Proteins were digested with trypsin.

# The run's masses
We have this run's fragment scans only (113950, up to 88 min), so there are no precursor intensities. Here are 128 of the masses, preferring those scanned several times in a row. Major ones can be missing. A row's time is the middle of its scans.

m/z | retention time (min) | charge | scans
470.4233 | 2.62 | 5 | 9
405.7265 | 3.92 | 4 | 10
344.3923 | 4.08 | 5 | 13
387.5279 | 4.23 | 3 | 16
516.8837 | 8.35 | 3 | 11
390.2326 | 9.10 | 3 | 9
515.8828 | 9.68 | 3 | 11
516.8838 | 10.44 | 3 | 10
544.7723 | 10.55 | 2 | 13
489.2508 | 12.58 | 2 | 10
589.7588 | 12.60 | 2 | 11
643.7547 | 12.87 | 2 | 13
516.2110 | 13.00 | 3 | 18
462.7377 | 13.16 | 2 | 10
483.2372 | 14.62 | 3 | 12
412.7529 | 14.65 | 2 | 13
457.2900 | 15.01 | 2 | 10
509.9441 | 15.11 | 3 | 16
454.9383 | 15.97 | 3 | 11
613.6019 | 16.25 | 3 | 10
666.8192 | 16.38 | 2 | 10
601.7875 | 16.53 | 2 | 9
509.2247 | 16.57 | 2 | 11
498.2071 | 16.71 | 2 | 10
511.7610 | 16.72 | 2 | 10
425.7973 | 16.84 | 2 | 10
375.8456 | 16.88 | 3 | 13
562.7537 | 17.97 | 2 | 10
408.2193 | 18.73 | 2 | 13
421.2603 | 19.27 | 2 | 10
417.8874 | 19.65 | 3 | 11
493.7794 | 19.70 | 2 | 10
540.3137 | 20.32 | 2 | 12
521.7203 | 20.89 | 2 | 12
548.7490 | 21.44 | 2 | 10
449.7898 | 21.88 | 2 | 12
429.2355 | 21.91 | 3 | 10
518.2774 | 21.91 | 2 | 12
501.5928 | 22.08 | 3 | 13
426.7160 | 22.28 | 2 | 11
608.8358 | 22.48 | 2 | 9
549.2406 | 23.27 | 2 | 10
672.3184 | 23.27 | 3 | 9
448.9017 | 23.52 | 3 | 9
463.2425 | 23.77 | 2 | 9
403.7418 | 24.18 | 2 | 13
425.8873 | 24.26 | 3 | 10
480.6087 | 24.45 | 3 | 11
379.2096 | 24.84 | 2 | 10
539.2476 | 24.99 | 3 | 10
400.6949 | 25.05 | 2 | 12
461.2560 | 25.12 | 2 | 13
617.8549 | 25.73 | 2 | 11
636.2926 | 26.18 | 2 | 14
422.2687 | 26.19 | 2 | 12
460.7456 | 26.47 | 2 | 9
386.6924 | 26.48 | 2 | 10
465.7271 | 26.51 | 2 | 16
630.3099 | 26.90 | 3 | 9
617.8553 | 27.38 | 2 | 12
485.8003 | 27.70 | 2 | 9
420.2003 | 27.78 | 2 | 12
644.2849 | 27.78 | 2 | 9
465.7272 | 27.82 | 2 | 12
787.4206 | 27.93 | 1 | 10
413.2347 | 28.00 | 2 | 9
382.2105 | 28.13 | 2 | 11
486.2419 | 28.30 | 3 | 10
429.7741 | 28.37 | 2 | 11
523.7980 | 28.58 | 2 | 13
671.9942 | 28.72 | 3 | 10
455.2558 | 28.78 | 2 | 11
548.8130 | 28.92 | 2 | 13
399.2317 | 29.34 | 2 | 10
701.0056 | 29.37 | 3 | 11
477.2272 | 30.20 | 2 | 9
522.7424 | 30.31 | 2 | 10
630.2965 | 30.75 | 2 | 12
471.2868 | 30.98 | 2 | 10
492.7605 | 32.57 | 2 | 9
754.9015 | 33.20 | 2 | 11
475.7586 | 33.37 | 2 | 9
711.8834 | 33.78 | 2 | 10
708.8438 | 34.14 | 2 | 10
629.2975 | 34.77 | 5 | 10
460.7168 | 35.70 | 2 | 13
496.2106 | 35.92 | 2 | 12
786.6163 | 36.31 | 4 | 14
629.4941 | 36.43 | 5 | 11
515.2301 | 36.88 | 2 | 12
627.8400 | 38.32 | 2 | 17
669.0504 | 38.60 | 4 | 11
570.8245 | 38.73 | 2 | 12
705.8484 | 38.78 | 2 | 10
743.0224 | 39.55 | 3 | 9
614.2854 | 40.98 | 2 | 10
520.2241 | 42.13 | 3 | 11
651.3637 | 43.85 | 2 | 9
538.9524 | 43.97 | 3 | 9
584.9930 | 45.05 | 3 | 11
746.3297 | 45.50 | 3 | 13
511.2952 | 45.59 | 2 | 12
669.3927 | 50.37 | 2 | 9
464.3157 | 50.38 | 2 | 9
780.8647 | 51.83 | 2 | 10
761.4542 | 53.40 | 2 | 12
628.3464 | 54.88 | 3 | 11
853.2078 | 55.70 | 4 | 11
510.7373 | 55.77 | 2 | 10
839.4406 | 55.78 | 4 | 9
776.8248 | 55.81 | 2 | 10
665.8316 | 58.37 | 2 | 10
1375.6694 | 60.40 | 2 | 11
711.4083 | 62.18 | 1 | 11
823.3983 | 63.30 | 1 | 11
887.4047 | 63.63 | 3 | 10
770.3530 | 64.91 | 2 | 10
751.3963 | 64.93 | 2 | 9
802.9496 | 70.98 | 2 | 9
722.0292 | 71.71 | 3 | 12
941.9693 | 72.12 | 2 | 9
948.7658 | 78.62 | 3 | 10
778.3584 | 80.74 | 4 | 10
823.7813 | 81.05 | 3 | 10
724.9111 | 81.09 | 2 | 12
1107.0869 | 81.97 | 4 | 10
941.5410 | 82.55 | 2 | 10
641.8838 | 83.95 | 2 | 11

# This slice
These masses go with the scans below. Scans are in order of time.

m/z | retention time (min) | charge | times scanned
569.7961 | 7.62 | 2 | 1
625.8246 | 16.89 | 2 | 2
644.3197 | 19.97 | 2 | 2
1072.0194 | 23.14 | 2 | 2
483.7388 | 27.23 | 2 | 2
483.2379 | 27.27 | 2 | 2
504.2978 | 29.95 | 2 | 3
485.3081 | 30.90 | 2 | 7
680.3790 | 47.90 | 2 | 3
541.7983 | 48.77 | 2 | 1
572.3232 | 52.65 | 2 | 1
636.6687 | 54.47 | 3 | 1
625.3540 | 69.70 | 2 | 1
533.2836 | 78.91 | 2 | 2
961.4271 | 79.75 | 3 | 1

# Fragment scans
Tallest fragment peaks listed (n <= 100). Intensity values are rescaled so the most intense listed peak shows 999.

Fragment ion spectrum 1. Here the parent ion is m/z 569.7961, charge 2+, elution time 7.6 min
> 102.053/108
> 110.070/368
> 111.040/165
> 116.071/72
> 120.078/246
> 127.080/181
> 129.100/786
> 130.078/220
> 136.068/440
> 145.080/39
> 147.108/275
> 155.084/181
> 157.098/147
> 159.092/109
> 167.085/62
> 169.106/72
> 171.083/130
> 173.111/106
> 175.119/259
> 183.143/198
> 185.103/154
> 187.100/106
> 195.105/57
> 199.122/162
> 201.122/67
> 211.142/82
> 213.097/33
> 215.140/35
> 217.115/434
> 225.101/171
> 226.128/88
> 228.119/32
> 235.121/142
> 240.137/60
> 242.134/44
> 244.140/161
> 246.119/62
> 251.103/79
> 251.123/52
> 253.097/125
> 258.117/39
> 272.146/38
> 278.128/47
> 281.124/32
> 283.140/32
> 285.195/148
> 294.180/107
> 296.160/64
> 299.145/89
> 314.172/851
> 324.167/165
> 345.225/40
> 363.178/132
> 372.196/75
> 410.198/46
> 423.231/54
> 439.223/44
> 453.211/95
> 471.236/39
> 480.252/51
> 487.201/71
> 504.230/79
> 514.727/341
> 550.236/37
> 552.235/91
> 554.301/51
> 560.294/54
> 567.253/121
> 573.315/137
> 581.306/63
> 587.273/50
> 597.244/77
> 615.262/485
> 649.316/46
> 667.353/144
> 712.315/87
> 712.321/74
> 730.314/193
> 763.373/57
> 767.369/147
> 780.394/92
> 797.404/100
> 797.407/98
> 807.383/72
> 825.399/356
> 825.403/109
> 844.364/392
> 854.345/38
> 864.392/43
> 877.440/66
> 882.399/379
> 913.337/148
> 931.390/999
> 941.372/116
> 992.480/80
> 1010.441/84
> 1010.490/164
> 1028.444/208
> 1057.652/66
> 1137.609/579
Peak annotations: 294.180 = y2, 581.306 = y4, 767.369 = y6, 882.399 = y7, 1010.490 = y8, 992.480 = b8, 864.392 = y7-H2O, 120.078 = imm(F), 159.092 = imm(W)
Proposed peptides:
1. KKDADTWFK: 0.90

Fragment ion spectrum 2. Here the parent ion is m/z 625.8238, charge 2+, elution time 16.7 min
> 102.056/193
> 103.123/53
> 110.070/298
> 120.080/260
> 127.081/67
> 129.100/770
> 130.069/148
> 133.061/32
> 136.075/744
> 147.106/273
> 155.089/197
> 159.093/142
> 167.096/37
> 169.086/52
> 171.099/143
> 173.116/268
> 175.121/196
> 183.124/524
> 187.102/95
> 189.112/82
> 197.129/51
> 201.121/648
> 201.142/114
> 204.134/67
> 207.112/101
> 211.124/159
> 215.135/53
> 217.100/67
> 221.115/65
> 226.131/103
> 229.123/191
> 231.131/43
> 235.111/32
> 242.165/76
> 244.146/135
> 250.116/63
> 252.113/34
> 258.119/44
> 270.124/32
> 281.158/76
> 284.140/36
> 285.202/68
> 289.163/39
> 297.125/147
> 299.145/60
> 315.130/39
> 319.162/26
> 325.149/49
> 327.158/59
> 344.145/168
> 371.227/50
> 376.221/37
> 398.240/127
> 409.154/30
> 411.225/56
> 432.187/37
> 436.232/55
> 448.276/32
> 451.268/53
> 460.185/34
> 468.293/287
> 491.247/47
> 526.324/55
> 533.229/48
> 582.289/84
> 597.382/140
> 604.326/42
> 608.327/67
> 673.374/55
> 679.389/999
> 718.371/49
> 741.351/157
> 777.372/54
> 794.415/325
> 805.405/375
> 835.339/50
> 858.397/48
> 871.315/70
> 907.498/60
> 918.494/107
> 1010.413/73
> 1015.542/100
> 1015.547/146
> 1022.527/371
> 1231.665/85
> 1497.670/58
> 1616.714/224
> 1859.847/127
Peak annotations: 204.134 = y2, 376.221 = y4, 491.247 = y5, 604.326 = y6, 718.371 = y7, 805.405 = y8, 918.494 = y9, 1015.542 = y10, 235.111 = b2, 217.100 = b2-H2O, 207.112 = a2, 136.075 = imm(Y)
Proposed peptides:
1. YAPISNIDATGK at M+1: 0.90

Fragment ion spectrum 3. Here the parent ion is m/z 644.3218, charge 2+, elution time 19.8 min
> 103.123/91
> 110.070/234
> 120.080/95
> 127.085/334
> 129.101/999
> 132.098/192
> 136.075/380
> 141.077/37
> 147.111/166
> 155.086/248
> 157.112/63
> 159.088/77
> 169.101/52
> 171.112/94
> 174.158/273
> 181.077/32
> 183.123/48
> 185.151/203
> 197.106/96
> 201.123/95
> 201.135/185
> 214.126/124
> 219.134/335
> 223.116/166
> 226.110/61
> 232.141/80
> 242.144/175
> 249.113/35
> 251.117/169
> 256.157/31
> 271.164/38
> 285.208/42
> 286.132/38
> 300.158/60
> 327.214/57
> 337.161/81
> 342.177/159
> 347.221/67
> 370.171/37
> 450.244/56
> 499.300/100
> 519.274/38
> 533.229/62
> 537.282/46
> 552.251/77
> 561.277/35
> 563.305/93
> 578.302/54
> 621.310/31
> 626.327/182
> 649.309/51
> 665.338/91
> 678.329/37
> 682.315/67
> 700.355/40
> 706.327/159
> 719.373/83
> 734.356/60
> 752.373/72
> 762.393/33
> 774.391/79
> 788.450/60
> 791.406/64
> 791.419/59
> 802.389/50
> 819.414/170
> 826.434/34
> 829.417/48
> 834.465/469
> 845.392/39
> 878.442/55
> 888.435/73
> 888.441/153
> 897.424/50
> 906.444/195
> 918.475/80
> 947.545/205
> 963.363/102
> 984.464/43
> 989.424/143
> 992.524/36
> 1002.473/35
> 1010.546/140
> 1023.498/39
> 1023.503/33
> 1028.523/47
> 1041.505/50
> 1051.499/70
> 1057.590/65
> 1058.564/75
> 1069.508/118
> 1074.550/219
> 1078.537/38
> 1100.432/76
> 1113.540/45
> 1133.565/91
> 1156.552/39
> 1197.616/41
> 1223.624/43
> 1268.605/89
Peak annotations: 219.134 = y2, 719.373 = y6, 918.475 = y8, 1133.565 = y10, 370.171 = b4, 706.327 = b7, 819.414 = b8, 906.444 = b9, 1069.508 = b10, 1156.552 = b11, 201.123 = y2-H2O, 829.417 = y7-H2O, 1028.523 = y9-H2O, 802.389 = b8-NH3, 888.435 = b9-H2O, 1051.499 = b10-H2O, 127.085 = a2, 342.177 = a4, 678.329 = a7, 791.419 = a8, 337.161 = int. AQH, 450.244 = int. AQHI, 649.309 = int. PSQAQH, 110.070 = imm(H), 136.075 = imm(Y)
Proposed peptides:
1. GPSQAQHISYSL: 0.99

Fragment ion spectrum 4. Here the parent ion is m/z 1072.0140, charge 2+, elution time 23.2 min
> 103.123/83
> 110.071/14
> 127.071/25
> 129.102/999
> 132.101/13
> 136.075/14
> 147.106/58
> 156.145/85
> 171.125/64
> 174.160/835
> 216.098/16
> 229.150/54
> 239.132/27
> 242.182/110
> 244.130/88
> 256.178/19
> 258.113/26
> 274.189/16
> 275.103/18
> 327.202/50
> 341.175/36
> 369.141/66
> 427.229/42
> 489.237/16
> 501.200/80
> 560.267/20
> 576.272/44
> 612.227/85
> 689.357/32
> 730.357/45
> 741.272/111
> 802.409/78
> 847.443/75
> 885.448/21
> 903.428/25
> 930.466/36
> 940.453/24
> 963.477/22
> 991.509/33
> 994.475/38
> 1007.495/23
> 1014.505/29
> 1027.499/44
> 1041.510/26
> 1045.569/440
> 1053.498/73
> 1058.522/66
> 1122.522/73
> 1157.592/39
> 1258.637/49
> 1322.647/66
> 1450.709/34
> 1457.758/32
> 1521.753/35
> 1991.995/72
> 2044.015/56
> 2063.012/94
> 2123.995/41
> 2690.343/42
Peak annotations: 489.237 = y4, 576.272 = y5, 689.357 = y6, 847.443 = y8, 994.475 = y9, 1122.522 = y10, 1322.647 = y12, 1450.709 = y13, 1521.753 = y14, 930.466 = y9-CH4SO, 1157.592 = y11-CH4SO, 903.428 = b9-H2O, 136.075 = imm(Y)
Proposed peptides:
1. YGLTGEAQTVQM[Oxidation]GTLSEGQR at M+1: 0.90

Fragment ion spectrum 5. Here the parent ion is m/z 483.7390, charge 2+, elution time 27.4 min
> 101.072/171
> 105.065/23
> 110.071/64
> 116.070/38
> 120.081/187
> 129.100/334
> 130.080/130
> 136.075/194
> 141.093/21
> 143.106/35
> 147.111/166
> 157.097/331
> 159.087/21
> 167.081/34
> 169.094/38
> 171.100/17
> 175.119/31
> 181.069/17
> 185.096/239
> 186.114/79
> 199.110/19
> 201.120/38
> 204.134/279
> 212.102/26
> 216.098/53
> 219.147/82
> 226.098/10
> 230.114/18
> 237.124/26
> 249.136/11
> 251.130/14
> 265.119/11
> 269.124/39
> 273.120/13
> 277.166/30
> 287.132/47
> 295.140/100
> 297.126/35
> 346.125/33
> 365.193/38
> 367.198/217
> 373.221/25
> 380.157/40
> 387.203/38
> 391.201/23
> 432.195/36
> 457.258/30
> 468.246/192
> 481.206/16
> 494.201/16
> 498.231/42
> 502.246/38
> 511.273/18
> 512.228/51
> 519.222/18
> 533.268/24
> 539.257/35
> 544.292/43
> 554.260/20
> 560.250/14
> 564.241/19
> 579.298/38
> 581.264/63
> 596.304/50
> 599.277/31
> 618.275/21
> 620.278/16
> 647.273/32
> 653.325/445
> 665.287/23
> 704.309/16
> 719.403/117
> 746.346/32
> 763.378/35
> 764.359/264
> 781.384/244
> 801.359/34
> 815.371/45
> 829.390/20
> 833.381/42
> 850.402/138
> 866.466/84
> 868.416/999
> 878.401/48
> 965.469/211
Peak annotations: 147.111 = y1, 204.134 = y2, 367.198 = y3, 468.246 = y4, 498.231 = b4, 599.277 = b5, 481.206 = b4-NH3, 581.264 = b5-H2O, 801.359 = b7-H2O, 965.469 = p, 136.075 = imm(Y)
Proposed peptides:
1. DRPETYGK at M+1: 0.95

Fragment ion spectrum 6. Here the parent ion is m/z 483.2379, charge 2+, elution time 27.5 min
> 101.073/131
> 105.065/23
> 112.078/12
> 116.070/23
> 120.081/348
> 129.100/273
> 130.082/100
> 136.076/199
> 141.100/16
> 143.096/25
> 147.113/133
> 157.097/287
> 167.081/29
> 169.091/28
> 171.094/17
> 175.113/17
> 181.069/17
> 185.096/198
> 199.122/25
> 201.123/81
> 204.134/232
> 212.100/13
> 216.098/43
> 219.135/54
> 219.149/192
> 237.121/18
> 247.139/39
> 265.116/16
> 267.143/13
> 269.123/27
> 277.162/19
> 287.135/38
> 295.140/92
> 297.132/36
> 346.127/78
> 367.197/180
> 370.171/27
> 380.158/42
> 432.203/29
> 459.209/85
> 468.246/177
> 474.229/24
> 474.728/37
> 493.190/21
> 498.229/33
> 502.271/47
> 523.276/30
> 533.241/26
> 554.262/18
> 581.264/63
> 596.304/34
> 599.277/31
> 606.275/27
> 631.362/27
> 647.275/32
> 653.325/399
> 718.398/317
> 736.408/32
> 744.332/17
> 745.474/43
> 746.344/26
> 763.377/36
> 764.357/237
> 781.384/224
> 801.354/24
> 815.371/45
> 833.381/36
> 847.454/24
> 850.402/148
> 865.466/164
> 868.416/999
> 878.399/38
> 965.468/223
Peak annotations: 147.113 = y1, 204.134 = y2, 367.197 = y3, 468.246 = y4, 498.229 = b4, 599.277 = b5, 581.264 = b5-H2O, 744.332 = b6-H2O, 801.354 = b7-H2O, 474.229 = p-H2O^2, 474.728 = p-NH3^2, 965.468 = p, 136.076 = imm(Y)
Proposed peptides:
1. DRPETYGK: 0.65

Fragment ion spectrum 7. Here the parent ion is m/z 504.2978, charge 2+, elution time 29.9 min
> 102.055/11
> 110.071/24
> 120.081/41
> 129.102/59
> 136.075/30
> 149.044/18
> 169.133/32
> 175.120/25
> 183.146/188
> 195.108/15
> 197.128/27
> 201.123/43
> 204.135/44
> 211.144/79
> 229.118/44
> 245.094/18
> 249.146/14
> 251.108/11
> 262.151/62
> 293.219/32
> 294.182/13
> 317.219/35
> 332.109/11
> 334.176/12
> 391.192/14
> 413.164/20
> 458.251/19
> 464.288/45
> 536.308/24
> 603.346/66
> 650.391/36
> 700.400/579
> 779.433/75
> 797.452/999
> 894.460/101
Peak annotations: 175.120 = y1, 262.151 = y2, 391.192 = y3, 603.346 = y5, 700.400 = y6, 797.452 = y7, 211.144 = b2, 169.133 = int. PV-CO, 197.128 = int. PV, 294.182 = int. PPV, 536.308 = int. PPVLE, 102.055 = imm(E)
Proposed peptides:
1. PLPPVLESR: 0.99

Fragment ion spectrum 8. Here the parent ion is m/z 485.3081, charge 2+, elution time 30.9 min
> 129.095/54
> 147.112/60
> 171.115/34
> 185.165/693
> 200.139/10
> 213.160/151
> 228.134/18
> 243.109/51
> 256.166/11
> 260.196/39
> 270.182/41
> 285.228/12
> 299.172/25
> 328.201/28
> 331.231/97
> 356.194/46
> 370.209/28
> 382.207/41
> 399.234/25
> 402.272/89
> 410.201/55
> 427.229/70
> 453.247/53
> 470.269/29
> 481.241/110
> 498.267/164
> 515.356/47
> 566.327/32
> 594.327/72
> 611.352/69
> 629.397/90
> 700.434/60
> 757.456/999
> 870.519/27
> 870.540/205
Peak annotations: 147.112 = y1, 260.196 = y2, 331.231 = y3, 402.272 = y4, 515.356 = y5, 629.397 = y6, 700.434 = y7, 757.456 = y8, 870.540 = y9, 213.160 = b2, 270.182 = b3, 185.165 = a2, 171.115 = int. LG, 200.139 = int. NL-CO, 228.134 = int. NL, 243.109 = int. GAN, 256.166 = int. LAA, 299.172 = int. ANL, 356.194 = int. LGAN, 370.209 = int. ANLA
Proposed peptides:
1. VLGANLAAIK: 0.99

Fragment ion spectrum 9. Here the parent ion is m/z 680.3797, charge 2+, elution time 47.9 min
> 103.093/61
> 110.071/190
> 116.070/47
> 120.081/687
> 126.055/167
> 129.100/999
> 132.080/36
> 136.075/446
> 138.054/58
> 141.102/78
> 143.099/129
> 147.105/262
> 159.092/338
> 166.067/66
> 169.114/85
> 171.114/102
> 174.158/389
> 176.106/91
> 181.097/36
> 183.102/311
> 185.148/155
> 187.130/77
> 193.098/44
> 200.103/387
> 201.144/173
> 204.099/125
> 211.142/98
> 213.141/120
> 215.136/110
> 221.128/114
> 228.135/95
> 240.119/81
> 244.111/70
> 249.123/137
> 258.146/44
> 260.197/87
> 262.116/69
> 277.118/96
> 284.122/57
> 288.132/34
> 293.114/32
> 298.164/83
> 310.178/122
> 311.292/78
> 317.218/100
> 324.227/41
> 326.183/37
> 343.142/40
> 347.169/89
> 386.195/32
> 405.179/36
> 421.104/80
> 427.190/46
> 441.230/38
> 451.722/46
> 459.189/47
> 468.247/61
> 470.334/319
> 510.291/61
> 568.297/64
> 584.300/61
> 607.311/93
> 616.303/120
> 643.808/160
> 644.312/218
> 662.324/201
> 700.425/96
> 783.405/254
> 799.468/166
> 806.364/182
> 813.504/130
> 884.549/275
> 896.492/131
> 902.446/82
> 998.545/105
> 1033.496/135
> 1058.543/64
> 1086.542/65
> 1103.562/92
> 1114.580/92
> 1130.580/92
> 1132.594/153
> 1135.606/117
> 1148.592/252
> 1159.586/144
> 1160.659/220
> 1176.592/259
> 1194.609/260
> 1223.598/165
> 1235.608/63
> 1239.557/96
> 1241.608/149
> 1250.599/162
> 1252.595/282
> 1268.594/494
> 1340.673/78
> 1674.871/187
Peak annotations: 260.197 = y2, 470.334 = y4, 700.425 = y6, 813.504 = y7, 884.549 = y8, 1160.659 = y10, 200.103 = b2, 347.169 = b3, 459.189 = b4-NH3, 120.081 = imm(F)
Proposed peptides:
1. AQFEALTEPLIK: 0.99

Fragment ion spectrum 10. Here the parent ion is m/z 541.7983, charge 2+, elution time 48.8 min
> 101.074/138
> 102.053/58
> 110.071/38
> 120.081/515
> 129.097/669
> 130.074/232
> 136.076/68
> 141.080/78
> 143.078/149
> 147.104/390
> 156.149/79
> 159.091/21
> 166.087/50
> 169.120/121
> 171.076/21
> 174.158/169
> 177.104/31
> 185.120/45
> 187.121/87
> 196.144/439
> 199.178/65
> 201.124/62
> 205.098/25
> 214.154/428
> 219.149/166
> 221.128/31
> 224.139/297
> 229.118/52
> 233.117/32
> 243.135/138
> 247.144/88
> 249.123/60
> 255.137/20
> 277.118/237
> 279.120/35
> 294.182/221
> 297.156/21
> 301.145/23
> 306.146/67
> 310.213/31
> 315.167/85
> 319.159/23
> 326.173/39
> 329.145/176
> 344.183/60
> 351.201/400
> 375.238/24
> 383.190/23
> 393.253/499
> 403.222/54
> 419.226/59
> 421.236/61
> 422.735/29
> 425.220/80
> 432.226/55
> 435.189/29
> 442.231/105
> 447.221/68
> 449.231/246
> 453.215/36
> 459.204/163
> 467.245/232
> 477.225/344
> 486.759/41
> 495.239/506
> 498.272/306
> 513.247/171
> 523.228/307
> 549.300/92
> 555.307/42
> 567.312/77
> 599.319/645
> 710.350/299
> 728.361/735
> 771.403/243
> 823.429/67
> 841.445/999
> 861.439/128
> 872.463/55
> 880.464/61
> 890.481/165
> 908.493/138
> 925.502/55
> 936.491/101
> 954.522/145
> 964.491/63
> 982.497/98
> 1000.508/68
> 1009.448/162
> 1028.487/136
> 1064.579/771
Peak annotations: 294.182 = y2, 351.201 = y3, 498.272 = y4, 599.319 = y5, 728.361 = y6, 841.445 = y7, 954.522 = y8, 936.491 = b8, 710.350 = y6-H2O, 823.429 = y7-H2O, 224.139 = b2-H2O, 467.245 = b4-NH3, 567.312 = b5-H2O, 771.403 = b7-H2O, 214.154 = a2, 908.493 = a8, 306.146 = int. TFG, 326.173 = int. LET-H2O, 344.183 = int. LET, 435.189 = int. ETFG, 453.215 = int. TFGF, 120.081 = imm(F)
Proposed peptides:
1. QLLETFGFK: 0.99

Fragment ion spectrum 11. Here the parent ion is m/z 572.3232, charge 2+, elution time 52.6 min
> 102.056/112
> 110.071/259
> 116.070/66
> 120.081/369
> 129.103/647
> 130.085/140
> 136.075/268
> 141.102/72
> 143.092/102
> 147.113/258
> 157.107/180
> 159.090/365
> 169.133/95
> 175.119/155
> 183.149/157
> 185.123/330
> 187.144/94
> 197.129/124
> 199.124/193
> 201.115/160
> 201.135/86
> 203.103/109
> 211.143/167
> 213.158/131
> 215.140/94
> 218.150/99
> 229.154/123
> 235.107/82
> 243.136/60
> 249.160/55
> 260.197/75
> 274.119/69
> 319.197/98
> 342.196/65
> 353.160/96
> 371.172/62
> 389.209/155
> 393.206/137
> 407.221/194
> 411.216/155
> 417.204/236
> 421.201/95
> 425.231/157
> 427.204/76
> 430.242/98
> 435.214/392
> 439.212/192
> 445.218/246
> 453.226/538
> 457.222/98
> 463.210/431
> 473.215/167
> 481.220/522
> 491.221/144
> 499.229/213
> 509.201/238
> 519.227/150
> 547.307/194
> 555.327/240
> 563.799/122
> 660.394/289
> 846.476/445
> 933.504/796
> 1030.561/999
Peak annotations: 147.113 = y1, 218.150 = y2, 319.197 = y3, 547.307 = y5, 660.394 = y6, 846.476 = y7, 933.504 = y8, 1030.561 = y9, 211.143 = b2, 129.103 = y1-H2O, 130.085 = y1-NH3, 183.149 = a2, 353.160 = int. PSW-H2O, 371.172 = int. PSW, 159.090 = imm(W)
Proposed peptides:
1. IPSWLDITAK: 0.98

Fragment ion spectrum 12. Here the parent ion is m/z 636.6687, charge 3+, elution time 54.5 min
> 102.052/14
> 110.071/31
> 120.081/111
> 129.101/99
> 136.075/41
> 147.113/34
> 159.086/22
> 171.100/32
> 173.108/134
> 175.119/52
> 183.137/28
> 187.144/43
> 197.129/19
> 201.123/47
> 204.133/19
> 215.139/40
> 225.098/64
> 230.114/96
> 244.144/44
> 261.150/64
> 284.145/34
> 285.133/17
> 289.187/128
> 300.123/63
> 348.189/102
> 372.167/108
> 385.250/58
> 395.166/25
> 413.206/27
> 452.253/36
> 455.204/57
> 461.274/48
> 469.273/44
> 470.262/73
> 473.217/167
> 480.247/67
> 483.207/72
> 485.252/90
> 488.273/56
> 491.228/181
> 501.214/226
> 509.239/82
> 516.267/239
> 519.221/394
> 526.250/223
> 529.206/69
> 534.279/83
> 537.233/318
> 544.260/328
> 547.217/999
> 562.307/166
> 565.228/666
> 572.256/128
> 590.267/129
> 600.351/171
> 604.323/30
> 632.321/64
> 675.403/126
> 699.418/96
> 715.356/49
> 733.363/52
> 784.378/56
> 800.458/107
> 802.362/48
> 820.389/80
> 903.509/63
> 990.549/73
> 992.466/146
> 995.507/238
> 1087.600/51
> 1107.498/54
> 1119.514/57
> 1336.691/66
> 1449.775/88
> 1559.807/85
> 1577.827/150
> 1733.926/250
Peak annotations: 147.113 = y1, 204.133 = y2, 348.189 = y4, 461.274 = y5, 675.403 = y7, 903.509 = y9, 452.253 = y9^2, 990.549 = y10, 1087.600 = y11, 225.098 = b2, 372.167 = b3, 485.252 = b4, 632.321 = b5, 733.363 = b6, 820.389 = b7, 1119.514 = b10, 1559.807 = b14, 129.101 = y1-H2O, 715.356 = b6-H2O, 604.323 = a5, 110.071 = imm(H), 120.081 = imm(F)
Proposed peptides:
1. SHFLFTSPSDLITISGGK at M+1: 0.99

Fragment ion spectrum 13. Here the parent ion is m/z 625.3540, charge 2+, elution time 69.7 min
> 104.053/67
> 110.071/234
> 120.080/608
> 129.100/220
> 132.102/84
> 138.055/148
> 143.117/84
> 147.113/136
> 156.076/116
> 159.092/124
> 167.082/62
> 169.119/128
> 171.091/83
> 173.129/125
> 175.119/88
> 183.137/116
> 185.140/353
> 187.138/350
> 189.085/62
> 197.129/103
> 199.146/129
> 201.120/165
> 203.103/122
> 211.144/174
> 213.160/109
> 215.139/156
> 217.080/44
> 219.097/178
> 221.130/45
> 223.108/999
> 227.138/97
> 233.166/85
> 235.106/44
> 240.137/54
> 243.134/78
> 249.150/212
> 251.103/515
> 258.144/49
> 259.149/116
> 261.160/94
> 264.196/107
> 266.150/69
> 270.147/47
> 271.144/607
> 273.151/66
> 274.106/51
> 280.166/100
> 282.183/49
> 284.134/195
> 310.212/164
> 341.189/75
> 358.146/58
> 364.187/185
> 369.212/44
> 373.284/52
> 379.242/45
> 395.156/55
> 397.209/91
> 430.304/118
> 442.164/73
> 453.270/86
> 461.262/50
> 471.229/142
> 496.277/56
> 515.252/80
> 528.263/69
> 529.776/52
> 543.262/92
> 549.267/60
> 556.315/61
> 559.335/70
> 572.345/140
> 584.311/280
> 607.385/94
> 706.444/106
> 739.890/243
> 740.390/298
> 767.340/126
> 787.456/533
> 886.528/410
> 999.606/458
Peak annotations: 147.113 = y1, 373.284 = y3, 430.304 = y4, 787.456 = y7, 886.528 = y8, 999.606 = y9, 251.103 = b2, 364.187 = b3, 223.108 = a2
Proposed peptides:
1. SYLVDLEGLLK: 0.99

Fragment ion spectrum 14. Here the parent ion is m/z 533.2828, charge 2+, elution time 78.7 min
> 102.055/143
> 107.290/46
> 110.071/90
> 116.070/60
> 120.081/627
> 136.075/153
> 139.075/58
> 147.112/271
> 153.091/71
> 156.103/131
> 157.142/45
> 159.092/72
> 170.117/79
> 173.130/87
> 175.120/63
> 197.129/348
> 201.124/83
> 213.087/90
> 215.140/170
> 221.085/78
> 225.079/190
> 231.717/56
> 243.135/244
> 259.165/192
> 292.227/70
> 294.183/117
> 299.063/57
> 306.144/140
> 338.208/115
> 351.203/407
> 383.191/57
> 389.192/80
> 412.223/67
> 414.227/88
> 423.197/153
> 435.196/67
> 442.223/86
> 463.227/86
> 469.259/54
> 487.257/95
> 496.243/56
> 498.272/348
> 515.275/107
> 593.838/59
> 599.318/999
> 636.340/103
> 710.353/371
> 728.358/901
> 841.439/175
Relative to scan 10, the neutral mass is about 17.03 Da lighter. Recurring here: scan 10's y2, y3, y4, y5, y6 and y7.
Peak annotations: 147.112 = y1, 294.183 = y2, 351.203 = y3, 498.272 = y4, 599.318 = y5, 728.358 = y6, 841.439 = y7, 338.208 = b3, 710.353 = y6-H2O, 412.223 = y7-H2O^2, 469.259 = y8-NH3^2, 197.129 = a2, 215.140 = int. LE-CO, 243.135 = int. LE, 306.144 = int. TFG, 102.055 = imm(E), 120.081 = imm(F)
Proposed peptides:
1. [Gln->pyro-Glu]-QLLETFGFK: 0.99

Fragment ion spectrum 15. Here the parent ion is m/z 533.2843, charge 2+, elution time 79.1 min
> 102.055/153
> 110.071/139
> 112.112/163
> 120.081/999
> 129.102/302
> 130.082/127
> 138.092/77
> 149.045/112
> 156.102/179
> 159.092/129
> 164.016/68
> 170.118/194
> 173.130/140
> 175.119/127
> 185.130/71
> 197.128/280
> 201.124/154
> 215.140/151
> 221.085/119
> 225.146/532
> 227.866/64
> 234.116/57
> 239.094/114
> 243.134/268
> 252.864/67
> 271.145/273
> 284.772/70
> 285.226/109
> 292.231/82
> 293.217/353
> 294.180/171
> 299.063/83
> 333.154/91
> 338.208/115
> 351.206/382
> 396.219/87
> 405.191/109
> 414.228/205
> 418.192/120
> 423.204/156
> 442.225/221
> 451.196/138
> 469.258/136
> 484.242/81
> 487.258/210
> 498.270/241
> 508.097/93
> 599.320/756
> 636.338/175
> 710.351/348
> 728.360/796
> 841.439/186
The same precursor as scan 14 and at about the same time. Shared peaks include scan 14's b3, y2, y3, y4, y5, y6 and y7.
Peak annotations: 294.180 = y2, 351.206 = y3, 498.270 = y4, 599.320 = y5, 728.360 = y6, 841.439 = y7, 338.208 = b3, 129.102 = y1-H2O, 710.351 = y6-H2O, 469.258 = y8-NH3^2, 197.128 = a2, 215.140 = int. LE-CO, 243.134 = int. LE, 102.055 = imm(E), 120.081 = imm(F)
Proposed peptides:
1. [Gln->pyro-Glu]-QLLETFGFK: 0.99

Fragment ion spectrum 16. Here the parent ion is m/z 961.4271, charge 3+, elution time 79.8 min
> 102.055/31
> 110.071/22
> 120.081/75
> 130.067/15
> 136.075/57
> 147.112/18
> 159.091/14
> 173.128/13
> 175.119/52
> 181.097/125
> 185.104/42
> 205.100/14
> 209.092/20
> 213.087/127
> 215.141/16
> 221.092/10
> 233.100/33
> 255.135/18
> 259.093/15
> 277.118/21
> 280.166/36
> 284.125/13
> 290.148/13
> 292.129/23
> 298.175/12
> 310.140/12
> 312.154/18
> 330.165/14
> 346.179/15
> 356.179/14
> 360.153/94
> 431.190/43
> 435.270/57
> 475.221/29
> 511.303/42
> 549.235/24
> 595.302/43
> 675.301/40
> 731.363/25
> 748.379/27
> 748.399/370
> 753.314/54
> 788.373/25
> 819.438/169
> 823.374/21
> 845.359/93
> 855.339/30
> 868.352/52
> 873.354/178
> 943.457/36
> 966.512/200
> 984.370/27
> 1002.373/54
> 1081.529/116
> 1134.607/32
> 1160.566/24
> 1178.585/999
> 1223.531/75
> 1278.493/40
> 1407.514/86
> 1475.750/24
Peak annotations: 175.119 = y1, 435.270 = y3, 748.399 = y6, 819.438 = y7, 966.512 = y8, 1081.529 = y9, 1178.585 = y10, 1475.750 = y13, 221.092 = b2, 1002.373 = b9, 1278.493 = b11, 1407.514 = b12, 731.363 = y6-NH3, 1160.566 = y10-H2O, 984.370 = b9-H2O, 213.087 = int. PD, 259.093 = int. EE, 277.118 = int. EF, 280.166 = int. PTV-H2O, 298.175 = int. PTV, 312.154 = int. VPD, 360.153 = int. PDF, 431.190 = int. PDFA, 102.055 = imm(E), 120.081 = imm(F), 136.075 = imm(Y)
Proposed peptides:
1. YGSDDFSTEFEEPTVPDFAPTDFLR: 0.90

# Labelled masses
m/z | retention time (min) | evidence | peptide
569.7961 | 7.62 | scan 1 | KKDADTWFK
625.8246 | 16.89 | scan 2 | YAPISNIDATGK at M+1
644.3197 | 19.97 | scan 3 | GPSQAQHISYSL
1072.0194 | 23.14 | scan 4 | YGLTGEAQTVQM[Oxidation]GTLSEGQR at M+1
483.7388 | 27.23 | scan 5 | DRPETYGK at M+1
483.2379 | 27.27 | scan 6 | DRPETYGK (uncertain)
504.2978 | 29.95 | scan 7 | PLPPVLESR
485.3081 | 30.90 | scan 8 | VLGANLAAIK
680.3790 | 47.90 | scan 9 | AQFEALTEPLIK
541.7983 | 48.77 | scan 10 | QLLETFGFK
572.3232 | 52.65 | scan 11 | IPSWLDITAK
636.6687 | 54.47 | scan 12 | SHFLFTSPSDLITISGGK at M+1
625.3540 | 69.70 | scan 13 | SYLVDLEGLLK
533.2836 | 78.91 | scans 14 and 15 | [Gln->pyro-Glu]-QLLETFGFK
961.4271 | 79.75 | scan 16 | YGSDDFSTEFEEPTVPDFAPTDFLR